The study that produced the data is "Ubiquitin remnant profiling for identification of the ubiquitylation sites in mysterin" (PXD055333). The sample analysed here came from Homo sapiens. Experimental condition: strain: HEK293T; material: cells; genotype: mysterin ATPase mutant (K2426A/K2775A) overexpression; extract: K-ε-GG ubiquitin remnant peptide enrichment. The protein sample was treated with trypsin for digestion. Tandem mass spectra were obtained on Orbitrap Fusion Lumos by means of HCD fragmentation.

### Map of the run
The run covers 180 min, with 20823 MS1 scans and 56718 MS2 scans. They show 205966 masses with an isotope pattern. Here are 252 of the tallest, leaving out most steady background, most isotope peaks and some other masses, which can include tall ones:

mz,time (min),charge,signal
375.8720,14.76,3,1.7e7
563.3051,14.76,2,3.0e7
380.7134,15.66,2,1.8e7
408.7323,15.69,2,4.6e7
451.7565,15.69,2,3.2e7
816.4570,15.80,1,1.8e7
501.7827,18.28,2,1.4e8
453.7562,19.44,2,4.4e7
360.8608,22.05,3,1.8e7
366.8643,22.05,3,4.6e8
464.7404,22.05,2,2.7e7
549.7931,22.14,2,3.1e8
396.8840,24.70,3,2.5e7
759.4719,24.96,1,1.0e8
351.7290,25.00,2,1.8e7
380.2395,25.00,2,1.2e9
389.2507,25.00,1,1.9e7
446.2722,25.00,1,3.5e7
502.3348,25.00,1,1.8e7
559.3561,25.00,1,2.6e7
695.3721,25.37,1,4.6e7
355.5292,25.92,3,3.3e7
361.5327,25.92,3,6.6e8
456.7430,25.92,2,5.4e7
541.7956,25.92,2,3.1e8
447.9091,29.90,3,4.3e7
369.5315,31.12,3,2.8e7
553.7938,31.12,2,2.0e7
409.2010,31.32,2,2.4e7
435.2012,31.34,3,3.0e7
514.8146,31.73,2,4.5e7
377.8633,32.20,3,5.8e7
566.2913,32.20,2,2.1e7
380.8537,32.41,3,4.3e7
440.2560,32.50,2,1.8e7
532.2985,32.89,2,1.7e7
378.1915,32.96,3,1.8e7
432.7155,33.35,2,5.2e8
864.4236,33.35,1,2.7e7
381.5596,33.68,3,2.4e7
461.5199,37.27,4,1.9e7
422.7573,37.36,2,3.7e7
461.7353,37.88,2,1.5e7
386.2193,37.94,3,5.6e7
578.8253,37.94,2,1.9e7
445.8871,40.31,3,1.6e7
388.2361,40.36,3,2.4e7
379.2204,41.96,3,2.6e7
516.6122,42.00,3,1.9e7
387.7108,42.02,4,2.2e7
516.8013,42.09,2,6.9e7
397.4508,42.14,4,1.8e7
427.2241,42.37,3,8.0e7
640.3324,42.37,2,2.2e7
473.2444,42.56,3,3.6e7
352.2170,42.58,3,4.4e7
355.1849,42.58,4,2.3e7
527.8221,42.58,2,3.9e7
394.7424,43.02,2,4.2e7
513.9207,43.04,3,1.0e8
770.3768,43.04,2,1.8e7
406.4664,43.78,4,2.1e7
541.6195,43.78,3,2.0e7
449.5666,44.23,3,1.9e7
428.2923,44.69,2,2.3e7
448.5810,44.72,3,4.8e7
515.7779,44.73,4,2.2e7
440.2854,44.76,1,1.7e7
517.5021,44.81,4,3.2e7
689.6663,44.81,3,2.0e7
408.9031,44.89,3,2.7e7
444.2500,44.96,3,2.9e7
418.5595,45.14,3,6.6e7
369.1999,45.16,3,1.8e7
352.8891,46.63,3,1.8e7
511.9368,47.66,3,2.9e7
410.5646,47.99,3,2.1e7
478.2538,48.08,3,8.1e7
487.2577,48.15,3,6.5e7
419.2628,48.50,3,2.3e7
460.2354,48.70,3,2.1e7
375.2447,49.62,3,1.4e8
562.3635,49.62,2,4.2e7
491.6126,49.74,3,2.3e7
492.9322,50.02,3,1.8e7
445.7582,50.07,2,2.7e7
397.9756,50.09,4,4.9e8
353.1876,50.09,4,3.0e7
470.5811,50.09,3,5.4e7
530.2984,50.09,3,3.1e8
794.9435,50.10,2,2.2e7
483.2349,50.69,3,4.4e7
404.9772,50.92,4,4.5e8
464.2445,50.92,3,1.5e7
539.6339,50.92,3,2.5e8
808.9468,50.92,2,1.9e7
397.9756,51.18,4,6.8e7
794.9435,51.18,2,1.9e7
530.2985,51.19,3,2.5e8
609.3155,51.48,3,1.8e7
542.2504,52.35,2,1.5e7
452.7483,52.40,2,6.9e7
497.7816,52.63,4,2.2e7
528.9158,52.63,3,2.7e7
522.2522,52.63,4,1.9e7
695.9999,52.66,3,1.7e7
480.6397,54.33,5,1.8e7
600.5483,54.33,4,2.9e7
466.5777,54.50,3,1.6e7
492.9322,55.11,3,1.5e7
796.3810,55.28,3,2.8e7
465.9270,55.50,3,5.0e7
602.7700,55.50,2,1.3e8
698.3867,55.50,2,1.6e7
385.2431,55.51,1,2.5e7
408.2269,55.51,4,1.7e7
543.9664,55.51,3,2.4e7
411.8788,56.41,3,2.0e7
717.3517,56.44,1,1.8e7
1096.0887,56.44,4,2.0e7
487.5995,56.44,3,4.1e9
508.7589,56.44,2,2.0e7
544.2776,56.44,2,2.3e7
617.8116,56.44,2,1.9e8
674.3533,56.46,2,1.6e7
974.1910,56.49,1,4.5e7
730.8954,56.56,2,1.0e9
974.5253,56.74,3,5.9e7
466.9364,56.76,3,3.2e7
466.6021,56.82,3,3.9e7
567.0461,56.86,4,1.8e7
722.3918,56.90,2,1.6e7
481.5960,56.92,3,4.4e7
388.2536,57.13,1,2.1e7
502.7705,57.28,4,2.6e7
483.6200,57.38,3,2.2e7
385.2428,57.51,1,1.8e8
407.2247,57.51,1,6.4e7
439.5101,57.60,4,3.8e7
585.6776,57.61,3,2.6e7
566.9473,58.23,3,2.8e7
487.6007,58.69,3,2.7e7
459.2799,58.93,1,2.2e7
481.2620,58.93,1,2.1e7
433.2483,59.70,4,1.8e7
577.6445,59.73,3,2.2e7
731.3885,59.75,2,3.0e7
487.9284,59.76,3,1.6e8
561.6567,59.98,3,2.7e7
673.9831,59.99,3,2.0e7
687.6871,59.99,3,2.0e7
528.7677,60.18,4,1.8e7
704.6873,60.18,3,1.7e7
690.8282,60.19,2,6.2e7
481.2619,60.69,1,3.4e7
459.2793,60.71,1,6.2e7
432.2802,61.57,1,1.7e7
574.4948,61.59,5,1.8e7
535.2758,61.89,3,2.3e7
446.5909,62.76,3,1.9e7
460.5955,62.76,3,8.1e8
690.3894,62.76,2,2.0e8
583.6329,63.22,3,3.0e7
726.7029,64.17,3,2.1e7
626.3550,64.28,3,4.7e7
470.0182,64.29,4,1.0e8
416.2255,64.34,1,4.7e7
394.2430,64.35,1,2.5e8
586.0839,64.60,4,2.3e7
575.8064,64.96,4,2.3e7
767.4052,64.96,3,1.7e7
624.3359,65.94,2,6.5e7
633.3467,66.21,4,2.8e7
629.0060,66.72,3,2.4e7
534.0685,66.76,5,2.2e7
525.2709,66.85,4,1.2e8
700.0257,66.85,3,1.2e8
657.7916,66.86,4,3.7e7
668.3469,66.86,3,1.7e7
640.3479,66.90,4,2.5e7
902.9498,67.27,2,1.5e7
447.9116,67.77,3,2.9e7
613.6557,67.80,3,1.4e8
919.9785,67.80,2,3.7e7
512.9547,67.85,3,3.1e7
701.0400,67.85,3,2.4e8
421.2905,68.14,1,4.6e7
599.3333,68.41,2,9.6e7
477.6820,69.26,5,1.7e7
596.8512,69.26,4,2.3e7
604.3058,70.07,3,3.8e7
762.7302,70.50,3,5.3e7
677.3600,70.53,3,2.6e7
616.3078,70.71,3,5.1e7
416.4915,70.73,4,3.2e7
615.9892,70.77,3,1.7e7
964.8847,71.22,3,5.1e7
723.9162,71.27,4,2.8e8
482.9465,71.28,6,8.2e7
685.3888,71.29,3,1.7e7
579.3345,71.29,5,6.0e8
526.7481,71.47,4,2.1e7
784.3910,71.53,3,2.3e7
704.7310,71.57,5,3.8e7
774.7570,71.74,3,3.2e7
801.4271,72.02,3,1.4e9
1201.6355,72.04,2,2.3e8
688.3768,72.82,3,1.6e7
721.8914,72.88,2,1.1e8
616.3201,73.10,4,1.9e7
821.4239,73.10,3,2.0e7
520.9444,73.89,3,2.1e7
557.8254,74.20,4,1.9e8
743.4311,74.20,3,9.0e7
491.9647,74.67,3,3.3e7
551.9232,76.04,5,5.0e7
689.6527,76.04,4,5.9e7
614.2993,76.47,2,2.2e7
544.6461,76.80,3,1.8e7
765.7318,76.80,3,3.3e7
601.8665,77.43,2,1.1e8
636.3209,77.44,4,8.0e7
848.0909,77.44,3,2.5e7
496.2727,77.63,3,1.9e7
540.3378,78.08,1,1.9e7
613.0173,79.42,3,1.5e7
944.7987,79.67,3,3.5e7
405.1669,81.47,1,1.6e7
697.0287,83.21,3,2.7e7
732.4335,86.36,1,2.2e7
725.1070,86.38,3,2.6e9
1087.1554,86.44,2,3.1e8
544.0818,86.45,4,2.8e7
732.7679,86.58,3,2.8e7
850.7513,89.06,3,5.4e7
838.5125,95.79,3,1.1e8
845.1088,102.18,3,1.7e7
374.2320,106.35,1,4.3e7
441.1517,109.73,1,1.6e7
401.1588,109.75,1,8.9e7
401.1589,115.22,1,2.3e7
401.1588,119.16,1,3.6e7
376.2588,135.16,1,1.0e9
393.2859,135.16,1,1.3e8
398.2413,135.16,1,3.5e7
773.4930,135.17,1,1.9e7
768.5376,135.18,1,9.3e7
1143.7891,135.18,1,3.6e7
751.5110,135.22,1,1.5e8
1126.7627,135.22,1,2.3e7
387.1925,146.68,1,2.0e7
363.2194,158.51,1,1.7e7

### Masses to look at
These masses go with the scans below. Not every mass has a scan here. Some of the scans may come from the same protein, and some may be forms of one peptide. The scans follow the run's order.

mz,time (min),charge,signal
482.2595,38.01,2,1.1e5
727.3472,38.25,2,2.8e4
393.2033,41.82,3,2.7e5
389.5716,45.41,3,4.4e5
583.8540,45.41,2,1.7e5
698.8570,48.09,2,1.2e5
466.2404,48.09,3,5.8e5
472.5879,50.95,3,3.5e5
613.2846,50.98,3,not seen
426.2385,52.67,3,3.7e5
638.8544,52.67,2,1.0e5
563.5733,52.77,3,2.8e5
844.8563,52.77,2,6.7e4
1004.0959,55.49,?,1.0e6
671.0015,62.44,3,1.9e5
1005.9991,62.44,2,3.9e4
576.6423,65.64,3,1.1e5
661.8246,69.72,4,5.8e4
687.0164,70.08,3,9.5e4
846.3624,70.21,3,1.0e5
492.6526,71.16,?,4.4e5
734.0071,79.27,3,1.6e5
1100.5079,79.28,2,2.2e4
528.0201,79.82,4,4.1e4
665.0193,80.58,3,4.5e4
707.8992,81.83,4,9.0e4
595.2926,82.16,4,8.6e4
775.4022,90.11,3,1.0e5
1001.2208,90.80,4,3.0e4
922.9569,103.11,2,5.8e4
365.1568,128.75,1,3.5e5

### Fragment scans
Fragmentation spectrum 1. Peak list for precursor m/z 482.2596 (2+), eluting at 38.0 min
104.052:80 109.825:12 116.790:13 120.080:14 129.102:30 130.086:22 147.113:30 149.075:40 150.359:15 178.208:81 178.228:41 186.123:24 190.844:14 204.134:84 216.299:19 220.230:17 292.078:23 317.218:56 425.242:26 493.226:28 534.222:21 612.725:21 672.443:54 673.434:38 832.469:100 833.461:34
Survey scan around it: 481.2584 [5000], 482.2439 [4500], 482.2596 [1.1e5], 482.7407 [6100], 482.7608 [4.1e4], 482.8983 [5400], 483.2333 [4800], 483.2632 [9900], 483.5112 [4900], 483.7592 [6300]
What it could be:
1) MC[Carbamidomethyl]K[GG]ILGK (prob. 0.99)
From: Importin-5 (IPO5, O00410) (or a close relative)
Annotated peaks: imm. M (104.052); y1-H2O (129.102); y1-NH3 (130.086); y1 (147.113); y2-H2O (186.123); y2 (204.134); b2 (292.078); y3 (317.218); b3 (534.222); y5 (672.443); y6 (832.469)

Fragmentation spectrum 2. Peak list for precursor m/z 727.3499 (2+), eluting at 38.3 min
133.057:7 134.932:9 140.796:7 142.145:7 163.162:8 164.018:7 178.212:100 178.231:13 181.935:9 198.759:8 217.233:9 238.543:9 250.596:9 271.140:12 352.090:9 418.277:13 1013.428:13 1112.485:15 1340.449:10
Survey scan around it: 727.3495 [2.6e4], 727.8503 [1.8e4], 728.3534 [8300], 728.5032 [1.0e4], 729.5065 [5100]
What it could be:
1) VK[GG]VETYNDESR (prob. 0.60)
From: Replication protein A 70 kDa DNA-binding subunit (RPA1, P27694), if the peptide is right
Annotated peaks: y8 (1013.428); y9 (1112.485)

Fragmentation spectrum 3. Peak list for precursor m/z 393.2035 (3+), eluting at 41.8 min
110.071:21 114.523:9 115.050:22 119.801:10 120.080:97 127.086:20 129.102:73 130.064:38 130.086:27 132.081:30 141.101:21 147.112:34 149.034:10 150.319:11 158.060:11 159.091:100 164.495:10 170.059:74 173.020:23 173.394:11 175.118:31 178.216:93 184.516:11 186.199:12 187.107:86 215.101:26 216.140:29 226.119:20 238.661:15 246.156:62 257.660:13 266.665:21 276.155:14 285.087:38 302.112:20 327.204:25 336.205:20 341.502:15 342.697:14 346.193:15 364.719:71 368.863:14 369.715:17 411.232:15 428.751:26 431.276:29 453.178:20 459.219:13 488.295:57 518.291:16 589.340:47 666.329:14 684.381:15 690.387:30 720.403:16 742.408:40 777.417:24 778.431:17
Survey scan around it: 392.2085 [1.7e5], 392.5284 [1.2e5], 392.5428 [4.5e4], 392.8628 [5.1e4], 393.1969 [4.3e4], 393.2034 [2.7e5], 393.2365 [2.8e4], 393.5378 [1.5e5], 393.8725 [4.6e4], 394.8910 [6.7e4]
What it could be:
1) WDVSTTK[GG]AR (prob. 0.99)
From: Bifunctional glutamate/proline--tRNA ligase (EPRS1, P07814)
Annotated peaks: imm. W (159.091); y1 (175.118); y2 (246.156); b2 (302.112); y3 (488.295); y4 (589.340); y5 (690.387); y6 (777.417)

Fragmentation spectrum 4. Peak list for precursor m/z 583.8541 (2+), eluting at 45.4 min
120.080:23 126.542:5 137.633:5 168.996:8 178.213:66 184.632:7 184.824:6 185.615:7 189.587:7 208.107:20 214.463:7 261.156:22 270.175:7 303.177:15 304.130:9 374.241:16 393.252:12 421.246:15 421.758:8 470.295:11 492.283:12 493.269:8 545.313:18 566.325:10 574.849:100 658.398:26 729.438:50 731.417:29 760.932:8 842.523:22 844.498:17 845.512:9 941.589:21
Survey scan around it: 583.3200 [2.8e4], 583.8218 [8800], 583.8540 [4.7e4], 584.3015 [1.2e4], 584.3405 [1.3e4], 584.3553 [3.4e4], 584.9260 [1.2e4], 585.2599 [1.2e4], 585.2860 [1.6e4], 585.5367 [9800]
What it could be:
1) QPVLAIK[GG]GAR (prob. 0.99)
From: Replication protein A 70 kDa DNA-binding subunit (RPA1, P27694)
Annotated peaks: b2-H2O (208.107); y3 (303.177); b4-NH3 (421.246); y7 2+ (421.758); b5-NH3 (492.283); y4 (545.313); precursor-H2O 2+ (574.849); y5 (658.398); y6 (729.438); y7 (842.523); y8 (941.589)

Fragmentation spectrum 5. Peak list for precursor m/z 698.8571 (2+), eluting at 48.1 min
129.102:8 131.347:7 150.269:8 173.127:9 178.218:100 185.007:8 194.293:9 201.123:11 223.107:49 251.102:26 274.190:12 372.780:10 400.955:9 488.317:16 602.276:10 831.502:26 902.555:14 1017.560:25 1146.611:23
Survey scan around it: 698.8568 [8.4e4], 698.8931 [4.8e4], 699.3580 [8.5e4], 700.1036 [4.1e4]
What it could be:
1) SYEDATK[GG]ITVR (prob. 0.99)
From: Replication protein A 70 kDa DNA-binding subunit (RPA1, P27694)
Annotated peaks: int TV-CO (173.127); int TV (201.123); a2 (223.107); b2 (251.102); y2 (274.190); y4 (488.317); y6 (831.502); y7 (902.555); y8 (1017.560); y9 (1146.611)

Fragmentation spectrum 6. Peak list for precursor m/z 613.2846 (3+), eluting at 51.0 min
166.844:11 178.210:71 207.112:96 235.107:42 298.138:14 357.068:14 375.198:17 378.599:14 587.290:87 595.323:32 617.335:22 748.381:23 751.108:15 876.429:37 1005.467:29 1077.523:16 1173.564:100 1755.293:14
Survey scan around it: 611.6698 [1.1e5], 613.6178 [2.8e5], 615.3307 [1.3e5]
What it could be:
1) AYVDDTPAEQMK[GG]AER (prob. 0.99)
From: Bifunctional glutamate/proline--tRNA ligase (EPRS1, P07814)
Annotated peaks: a2 (207.112); b2 (235.107); int PAE (298.138); y3 (375.198); y9 2+ (587.290); y4 (617.335); y5 (748.381); y6 (876.429); y7 (1005.467); y9 (1173.564)

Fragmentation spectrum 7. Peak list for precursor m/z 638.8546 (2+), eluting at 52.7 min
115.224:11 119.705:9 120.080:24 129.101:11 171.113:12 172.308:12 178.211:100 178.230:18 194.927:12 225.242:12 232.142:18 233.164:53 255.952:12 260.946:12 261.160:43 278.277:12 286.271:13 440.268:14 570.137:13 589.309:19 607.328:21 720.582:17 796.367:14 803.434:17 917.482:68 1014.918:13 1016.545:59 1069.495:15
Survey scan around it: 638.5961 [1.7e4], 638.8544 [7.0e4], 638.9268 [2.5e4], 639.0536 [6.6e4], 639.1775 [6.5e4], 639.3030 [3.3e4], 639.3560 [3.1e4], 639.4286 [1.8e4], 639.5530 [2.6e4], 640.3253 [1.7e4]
What it could be:
1) FIVNTLK[GG]DGR (prob. 0.99)
From: Replication protein A 70 kDa DNA-binding subunit (RPA1, P27694)
Annotated peaks: imm. F (120.080); y2 (232.142); a2 (233.164); b2 (261.160); y4 (589.309); y6 (803.434); y7 (917.482); y8 (1016.545)

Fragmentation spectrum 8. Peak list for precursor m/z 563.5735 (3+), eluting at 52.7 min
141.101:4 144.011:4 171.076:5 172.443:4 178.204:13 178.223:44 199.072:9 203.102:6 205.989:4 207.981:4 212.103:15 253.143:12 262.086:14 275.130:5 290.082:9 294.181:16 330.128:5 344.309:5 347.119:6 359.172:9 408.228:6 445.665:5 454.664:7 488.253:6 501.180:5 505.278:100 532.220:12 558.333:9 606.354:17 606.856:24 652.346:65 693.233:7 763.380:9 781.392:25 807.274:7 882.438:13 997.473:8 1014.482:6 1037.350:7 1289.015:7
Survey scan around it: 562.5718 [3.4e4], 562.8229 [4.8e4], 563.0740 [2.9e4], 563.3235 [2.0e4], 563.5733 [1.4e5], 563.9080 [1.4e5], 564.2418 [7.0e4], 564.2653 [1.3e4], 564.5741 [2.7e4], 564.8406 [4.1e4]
What it could be:
1) C[Carbamidomethyl]EK[GG]C[Carbamidomethyl]DTEFPNFK (prob. 0.99)
From: Replication protein A 70 kDa DNA-binding subunit (RPA1, P27694)
Annotated peaks: int PN (212.103); y4 2+ (253.143); a2 (262.086); b2 (290.082); y2 (294.181); int FPN (359.172); y3 (408.228); b6-H2O 2+ (445.665); b6 2+ (454.664); y4-NH3 (488.253); y4 (505.278); b3 (532.220); y5 (652.346); y6-H2O (763.380); y6 (781.392); b5 (807.274); y7 (882.438); y8 (997.473); b7 (1037.350)

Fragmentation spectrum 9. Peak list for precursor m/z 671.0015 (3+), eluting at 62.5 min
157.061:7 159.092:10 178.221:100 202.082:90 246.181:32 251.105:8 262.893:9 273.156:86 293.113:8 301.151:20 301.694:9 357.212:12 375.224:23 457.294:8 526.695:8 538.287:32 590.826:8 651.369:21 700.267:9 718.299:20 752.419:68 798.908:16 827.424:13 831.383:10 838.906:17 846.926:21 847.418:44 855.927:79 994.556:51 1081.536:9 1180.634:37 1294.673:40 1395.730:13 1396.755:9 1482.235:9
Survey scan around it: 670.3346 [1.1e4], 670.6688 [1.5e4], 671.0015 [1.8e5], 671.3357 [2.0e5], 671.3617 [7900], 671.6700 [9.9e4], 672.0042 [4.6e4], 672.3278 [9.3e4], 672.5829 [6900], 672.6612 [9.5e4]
What it could be:
1) SGGVGGSNTNWK[GG]TLYEVK (prob. 0.99)
From: Replication protein A 70 kDa DNA-binding subunit (RPA1, P27694)
Annotated peaks: imm. W (159.092); b3 (202.082); y2 (246.181); a4 (273.156); int YE (293.113); b4 (301.151); y3-H2O (357.212); y3 (375.224); y4 (538.287); y8 2+ (590.826); y5 (651.369); y6 (752.419); y12 2+ (798.908); y13 2+ (827.424); y14-H2O 2+ (846.926); y14-NH3 2+ (847.418); y14 2+ (855.927); y7 (994.556); y8 (1180.634); y9 (1294.673); y10 (1395.730)

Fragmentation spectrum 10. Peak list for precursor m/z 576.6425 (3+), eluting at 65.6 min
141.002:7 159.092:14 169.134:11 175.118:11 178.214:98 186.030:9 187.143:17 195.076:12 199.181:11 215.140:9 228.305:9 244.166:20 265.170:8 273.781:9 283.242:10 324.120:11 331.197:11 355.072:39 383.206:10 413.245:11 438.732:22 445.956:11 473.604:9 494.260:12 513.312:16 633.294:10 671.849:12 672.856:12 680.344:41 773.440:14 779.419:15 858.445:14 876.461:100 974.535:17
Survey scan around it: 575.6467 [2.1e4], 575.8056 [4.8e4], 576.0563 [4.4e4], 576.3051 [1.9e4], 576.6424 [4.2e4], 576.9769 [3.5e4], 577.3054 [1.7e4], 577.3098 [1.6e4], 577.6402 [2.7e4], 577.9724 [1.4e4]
What it could be:
1) NPEVGLK[GG]PVWYSPK (prob. 0.90)
From: Bifunctional glutamate/proline--tRNA ligase (EPRS1, P07814)
Annotated peaks: imm. W (159.092); b2-NH3 (195.076); y2 (244.166); b3-NH3 (324.120); y3 (331.197); int PVW (383.206); y7 2+ (438.732); y4 (494.260); y5 (680.344); y7-H2O (858.445); y7 (876.461)

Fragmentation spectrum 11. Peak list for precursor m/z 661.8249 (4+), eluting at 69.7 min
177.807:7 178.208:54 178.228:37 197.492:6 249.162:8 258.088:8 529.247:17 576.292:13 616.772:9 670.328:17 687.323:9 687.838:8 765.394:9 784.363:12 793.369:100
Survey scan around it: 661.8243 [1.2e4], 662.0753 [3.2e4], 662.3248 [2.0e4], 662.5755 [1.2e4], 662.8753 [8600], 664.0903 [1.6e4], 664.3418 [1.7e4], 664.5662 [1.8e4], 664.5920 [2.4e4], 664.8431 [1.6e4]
What it could be:
1) EAPC[Carbamidomethyl]VLIYIPDGHTK[GG]EMPTSGSK (prob. 0.60)
From: Bifunctional glutamate/proline--tRNA ligase (EPRS1, P07814), if the peptide is right
Annotated peaks: int PC[Carbamidomethyl] (258.088); y14 3+ (529.247); y6 (576.292); b6 (670.328); y12 2+ (687.323); b7-H2O (765.394); y14-H2O 2+ (784.363); y14 2+ (793.369)

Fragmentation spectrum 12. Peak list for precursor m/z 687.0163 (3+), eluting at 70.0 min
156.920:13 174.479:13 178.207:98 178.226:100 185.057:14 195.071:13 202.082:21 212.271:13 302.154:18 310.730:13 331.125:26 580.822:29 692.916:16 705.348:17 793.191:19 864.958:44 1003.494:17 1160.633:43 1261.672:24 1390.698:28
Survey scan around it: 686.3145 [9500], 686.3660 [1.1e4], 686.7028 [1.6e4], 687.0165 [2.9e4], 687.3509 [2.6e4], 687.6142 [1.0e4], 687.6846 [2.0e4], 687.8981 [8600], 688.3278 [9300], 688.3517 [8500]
What it could be:
1) NSEPAGLETPEAK[GG]VLFDK (prob. 0.65)
2) NSEPAGLETPEAKVLFDK[GG] (prob. 0.25)
From: Bifunctional glutamate/proline--tRNA ligase (EPRS1, P07814)
Annotated peaks (best match): b2-NH3 (185.057); b2 (202.082); b3 (331.125); y9 2+ (580.822); y15 2+ (864.958); y9 (1160.633); y10 (1261.672); y11 (1390.698)

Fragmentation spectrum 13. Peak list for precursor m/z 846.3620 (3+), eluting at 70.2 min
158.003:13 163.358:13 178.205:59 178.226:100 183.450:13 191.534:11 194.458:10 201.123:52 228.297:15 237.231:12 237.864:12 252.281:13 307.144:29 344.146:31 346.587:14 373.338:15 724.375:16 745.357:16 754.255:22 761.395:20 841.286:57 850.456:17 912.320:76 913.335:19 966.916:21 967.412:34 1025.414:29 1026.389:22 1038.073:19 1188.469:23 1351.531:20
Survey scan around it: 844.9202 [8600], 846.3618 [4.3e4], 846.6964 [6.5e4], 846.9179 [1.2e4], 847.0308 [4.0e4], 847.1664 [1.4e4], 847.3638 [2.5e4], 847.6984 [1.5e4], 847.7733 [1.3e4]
What it could be:
1) DLDFNPNK[GG]QYYLASC[Carbamidomethyl]GDDC[Carbamidomethyl]K (prob. 0.90)
From: EARP and GARP complex-interacting protein 1 (EIPR1, Q53HC9)
Annotated peaks: a2 (201.123); y2 (307.144); b3 (344.146); y6 (754.255); y7 (841.286); y8 (912.320); y15 2+ (966.916); y15 2+ iso1 (967.412); y9 (1025.414); y10 (1188.469); y11 (1351.531)

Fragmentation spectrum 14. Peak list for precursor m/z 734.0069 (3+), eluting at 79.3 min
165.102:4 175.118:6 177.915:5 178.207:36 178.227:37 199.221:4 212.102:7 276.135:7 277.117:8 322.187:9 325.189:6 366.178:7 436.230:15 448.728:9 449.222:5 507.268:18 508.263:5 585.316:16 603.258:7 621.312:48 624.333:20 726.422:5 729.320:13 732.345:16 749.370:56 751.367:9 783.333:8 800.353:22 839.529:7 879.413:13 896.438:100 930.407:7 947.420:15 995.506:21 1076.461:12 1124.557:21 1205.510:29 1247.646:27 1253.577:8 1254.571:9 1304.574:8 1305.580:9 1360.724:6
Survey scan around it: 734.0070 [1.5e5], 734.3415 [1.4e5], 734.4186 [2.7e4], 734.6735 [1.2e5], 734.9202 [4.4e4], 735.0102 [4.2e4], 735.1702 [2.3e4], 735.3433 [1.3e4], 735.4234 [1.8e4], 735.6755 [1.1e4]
What it could be:
1) DK[GG]NEQAFEEVFQNANFR (prob. 0.99)
From: Replication protein A 70 kDa DNA-binding subunit (RPA1, P27694)
Annotated peaks: y1 (175.118); int FQ (276.135); int FE (277.117); y2 (322.187); y3 (436.230); y7 2+ (448.728); y4 (507.268); b9 2+ (603.258); y5 (621.312); b5 (729.320); y6-NH3 (732.345); y6 (749.370); b6-NH3 (783.333); b6 (800.353); y7-NH3 (879.413); y7 (896.438); b7-NH3 (930.407); b7 (947.420); y8 (995.506); b8 (1076.461); y9 (1124.557); b9 (1205.510); y10 (1253.577); y10 iso1 (1254.571); b10 (1304.574); b10 iso1 (1305.580)

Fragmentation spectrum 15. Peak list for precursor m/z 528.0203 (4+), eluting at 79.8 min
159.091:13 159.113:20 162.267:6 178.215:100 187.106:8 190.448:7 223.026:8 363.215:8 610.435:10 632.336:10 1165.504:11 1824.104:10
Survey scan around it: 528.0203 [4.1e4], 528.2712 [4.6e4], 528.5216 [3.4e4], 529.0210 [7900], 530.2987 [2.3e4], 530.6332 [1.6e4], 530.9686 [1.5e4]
What it could be:
1) SVVNMEWDK[GG]IWAFNKK (prob. 0.30)
2) SVVNMEWDKIWAFNK[GG]K (prob. 0.25)
From: Bifunctional glutamate/proline--tRNA ligase (EPRS1, P07814), if the peptide is right
Annotated peaks (best match): imm. W (159.091); a2 (159.113); b2 (187.106); y9 2+ (632.336)

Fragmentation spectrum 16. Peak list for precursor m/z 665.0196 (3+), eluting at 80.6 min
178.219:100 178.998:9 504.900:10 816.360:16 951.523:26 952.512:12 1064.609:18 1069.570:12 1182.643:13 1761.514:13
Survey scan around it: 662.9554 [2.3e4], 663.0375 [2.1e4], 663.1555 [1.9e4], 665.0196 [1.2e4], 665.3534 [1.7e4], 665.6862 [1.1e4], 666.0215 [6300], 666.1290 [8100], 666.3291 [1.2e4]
What it could be:
1) INEAVEC[Carbamidomethyl]LLSLK[GG]AQYK (prob. 0.55)
2) INEAVEC[Carbamidomethyl]LLSLKAQYK[GG] (prob. 0.05)
From: Bifunctional glutamate/proline--tRNA ligase (EPRS1, P07814), if the peptide is right
Annotated peaks (best match): b7 (816.360); y7 (951.523); y8 (1064.609)

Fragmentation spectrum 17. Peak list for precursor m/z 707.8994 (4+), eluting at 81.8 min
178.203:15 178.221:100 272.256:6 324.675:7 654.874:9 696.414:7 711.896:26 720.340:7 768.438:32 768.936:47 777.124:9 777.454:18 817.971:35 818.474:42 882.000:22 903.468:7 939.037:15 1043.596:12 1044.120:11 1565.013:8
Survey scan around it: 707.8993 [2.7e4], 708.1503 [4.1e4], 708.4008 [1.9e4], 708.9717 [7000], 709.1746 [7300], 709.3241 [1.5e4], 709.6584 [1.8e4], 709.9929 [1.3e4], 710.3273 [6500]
What it could be:
1) GDTNIK[GG]PILQVINIRPITTGNSPPR (prob. 0.90)
From: Replication protein A 70 kDa DNA-binding subunit (RPA1, P27694)
Annotated peaks: y12 2+ (654.874); y13 2+ (711.896); y14 2+ (768.438); y14 2+ iso1 (768.936); y15 2+ (817.971); y15 2+ iso1 (818.474); y16 2+ (882.000)

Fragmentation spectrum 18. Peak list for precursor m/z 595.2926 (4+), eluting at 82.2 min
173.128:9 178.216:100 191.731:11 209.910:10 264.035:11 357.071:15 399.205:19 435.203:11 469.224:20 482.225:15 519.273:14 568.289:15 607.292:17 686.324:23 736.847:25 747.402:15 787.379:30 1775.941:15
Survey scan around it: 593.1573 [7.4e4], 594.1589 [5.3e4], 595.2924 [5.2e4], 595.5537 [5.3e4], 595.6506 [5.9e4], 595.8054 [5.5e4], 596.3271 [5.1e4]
What it could be:
1) THMVVANTMEDFQK[GG]ILDSGK (prob. 0.55)
From: Bifunctional glutamate/proline--tRNA ligase (EPRS1, P07814), if the peptide is right
Annotated peaks: b4 (469.224); y5 (519.273); b5 (568.289)

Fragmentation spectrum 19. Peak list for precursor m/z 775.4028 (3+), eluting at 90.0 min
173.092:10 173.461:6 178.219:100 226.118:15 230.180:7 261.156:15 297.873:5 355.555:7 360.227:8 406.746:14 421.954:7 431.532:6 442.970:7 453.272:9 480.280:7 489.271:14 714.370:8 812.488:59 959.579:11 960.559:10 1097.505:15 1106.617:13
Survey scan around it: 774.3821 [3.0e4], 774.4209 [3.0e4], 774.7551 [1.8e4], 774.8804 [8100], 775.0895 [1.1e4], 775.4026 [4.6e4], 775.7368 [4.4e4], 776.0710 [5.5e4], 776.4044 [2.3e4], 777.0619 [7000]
What it could be:
1) ATAFNEQVDK[GG]FFPLIEVNK (prob. 0.90)
From: Replication protein A 70 kDa DNA-binding subunit (RPA1, P27694)
Annotated peaks: b2 (173.092); b3-H2O (226.118); y2 (261.156); y3 (360.227); y7 2+ (406.746); int PLIE (453.272); y8 2+ (480.280); y4 (489.271); y7 (812.488); y9 (1106.617)

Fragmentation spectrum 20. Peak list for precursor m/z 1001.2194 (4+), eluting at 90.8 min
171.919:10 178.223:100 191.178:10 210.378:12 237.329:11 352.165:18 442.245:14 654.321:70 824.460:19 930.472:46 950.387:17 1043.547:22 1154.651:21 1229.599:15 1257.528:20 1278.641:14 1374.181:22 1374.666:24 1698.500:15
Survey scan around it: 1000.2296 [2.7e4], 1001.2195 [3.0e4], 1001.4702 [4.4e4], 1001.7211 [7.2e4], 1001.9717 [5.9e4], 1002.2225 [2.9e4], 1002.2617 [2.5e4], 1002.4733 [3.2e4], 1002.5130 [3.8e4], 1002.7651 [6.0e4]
What it could be:
1) GFFIC[Carbamidomethyl]DQPYEPVSPYSC[Carbamidomethyl]K[GG]EAPC[Carbamidomethyl]VLIYIPDGHTK (prob. 0.60)
From: Bifunctional glutamate/proline--tRNA ligase (EPRS1, P07814), if the peptide is right
Annotated peaks: b3 (352.165); y4 (442.245); y6 (654.321); y8 (930.472); y9 (1043.547); b10 (1257.528)

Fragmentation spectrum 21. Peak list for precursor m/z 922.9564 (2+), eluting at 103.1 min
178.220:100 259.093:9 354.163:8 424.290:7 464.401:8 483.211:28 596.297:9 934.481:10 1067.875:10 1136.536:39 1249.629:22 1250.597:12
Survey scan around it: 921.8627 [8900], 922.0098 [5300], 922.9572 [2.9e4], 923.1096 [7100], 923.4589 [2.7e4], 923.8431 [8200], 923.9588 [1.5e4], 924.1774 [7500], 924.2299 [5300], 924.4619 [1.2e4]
What it could be:
1) [Gln->pyro-Glu]-QLEELLSDMK[GG]ADVTR (prob. 0.90)
From: Chromodomain-helicase-DNA-binding protein 4 (CHD4, Q14839) (or a close relative)
Annotated peaks: int EE (259.093); b3 (354.163); b4 (483.211); b5 (596.297); y7 (934.481); y9 (1136.536); y10 (1249.629)

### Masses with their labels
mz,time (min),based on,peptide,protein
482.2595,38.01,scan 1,MC[Carbamidomethyl]K[GG]ILGK,IPO5 (or a close relative)
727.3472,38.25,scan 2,VK[GG]VETYNDESR (uncertain),"RPA1, if the peptide is right"
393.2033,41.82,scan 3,WDVSTTK[GG]AR,EPRS1
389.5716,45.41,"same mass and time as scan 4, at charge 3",QPVLAIK[GG]GAR,RPA1
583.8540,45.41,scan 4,QPVLAIK[GG]GAR,RPA1
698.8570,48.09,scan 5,SYEDATK[GG]ITVR,RPA1
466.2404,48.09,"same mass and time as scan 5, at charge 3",SYEDATK[GG]ITVR,RPA1
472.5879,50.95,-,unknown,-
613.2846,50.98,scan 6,AYVDDTPAEQMK[GG]AER,EPRS1
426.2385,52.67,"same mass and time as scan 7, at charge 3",FIVNTLK[GG]DGR,RPA1
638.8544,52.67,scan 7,FIVNTLK[GG]DGR,RPA1
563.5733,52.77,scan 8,C[Carbamidomethyl]EK[GG]C[Carbamidomethyl]DTEFPNFK,RPA1
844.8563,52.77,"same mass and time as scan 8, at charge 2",C[Carbamidomethyl]EK[GG]C[Carbamidomethyl]DTEFPNFK,RPA1
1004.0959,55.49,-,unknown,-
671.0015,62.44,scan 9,SGGVGGSNTNWK[GG]TLYEVK,RPA1
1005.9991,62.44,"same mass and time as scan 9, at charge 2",SGGVGGSNTNWK[GG]TLYEVK,RPA1
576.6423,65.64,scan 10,NPEVGLK[GG]PVWYSPK,EPRS1
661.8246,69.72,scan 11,EAPC[Carbamidomethyl]VLIYIPDGHTK[GG]EMPTSGSK (uncertain),"EPRS1, if the peptide is right"
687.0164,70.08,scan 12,NSEPAGLETPEAK[GG]VLFDK (site uncertain),EPRS1
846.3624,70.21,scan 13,DLDFNPNK[GG]QYYLASC[Carbamidomethyl]GDDC[Carbamidomethyl]K,EIPR1
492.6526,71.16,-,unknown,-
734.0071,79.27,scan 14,DK[GG]NEQAFEEVFQNANFR,RPA1
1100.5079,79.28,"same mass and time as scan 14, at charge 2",DK[GG]NEQAFEEVFQNANFR,RPA1
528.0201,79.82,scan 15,SVVNMEWDK[GG]IWAFNKK (only a guess),"EPRS1, if the peptide is right"
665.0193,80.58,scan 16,INEAVEC[Carbamidomethyl]LLSLK[GG]AQYK (uncertain),"EPRS1, if the peptide is right"
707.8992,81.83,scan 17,GDTNIK[GG]PILQVINIRPITTGNSPPR,RPA1
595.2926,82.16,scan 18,THMVVANTMEDFQK[GG]ILDSGK (uncertain),"EPRS1, if the peptide is right"
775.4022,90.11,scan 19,ATAFNEQVDK[GG]FFPLIEVNK,RPA1
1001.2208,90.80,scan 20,GFFIC[Carbamidomethyl]DQPYEPVSPYSC[Carbamidomethyl]K[GG]EAPC[Carbamidomethyl]VLIYIPDGHTK (uncertain),"EPRS1, if the peptide is right"
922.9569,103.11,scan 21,[Gln->pyro-Glu]-QLEELLSDMK[GG]ADVTR,CHD4 (or a close relative)
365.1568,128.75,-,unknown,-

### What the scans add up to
- Scans 3, 6, 10 and 12: 4 peptides of Bifunctional glutamate/proline--tRNA ligase (EPRS1, P07814). These scans cover residues 167-175, 289-303, 536-549 and 890-907 of its 1512 residues. Scans 11, 15, 16, 18 and 20 may belong here too.
- Scans 4, 5, 7, 8, 9, 14, 17 and 19: 8 peptides of Replication protein A 70 kDa DNA-binding subunit (RPA1, P27694). These scans cover residues 17-41, 82-91, 235-253, 325-335, 373-382, 432-449, 500-511 and 552-568 of its 616 residues. Scan 2 may belong here too.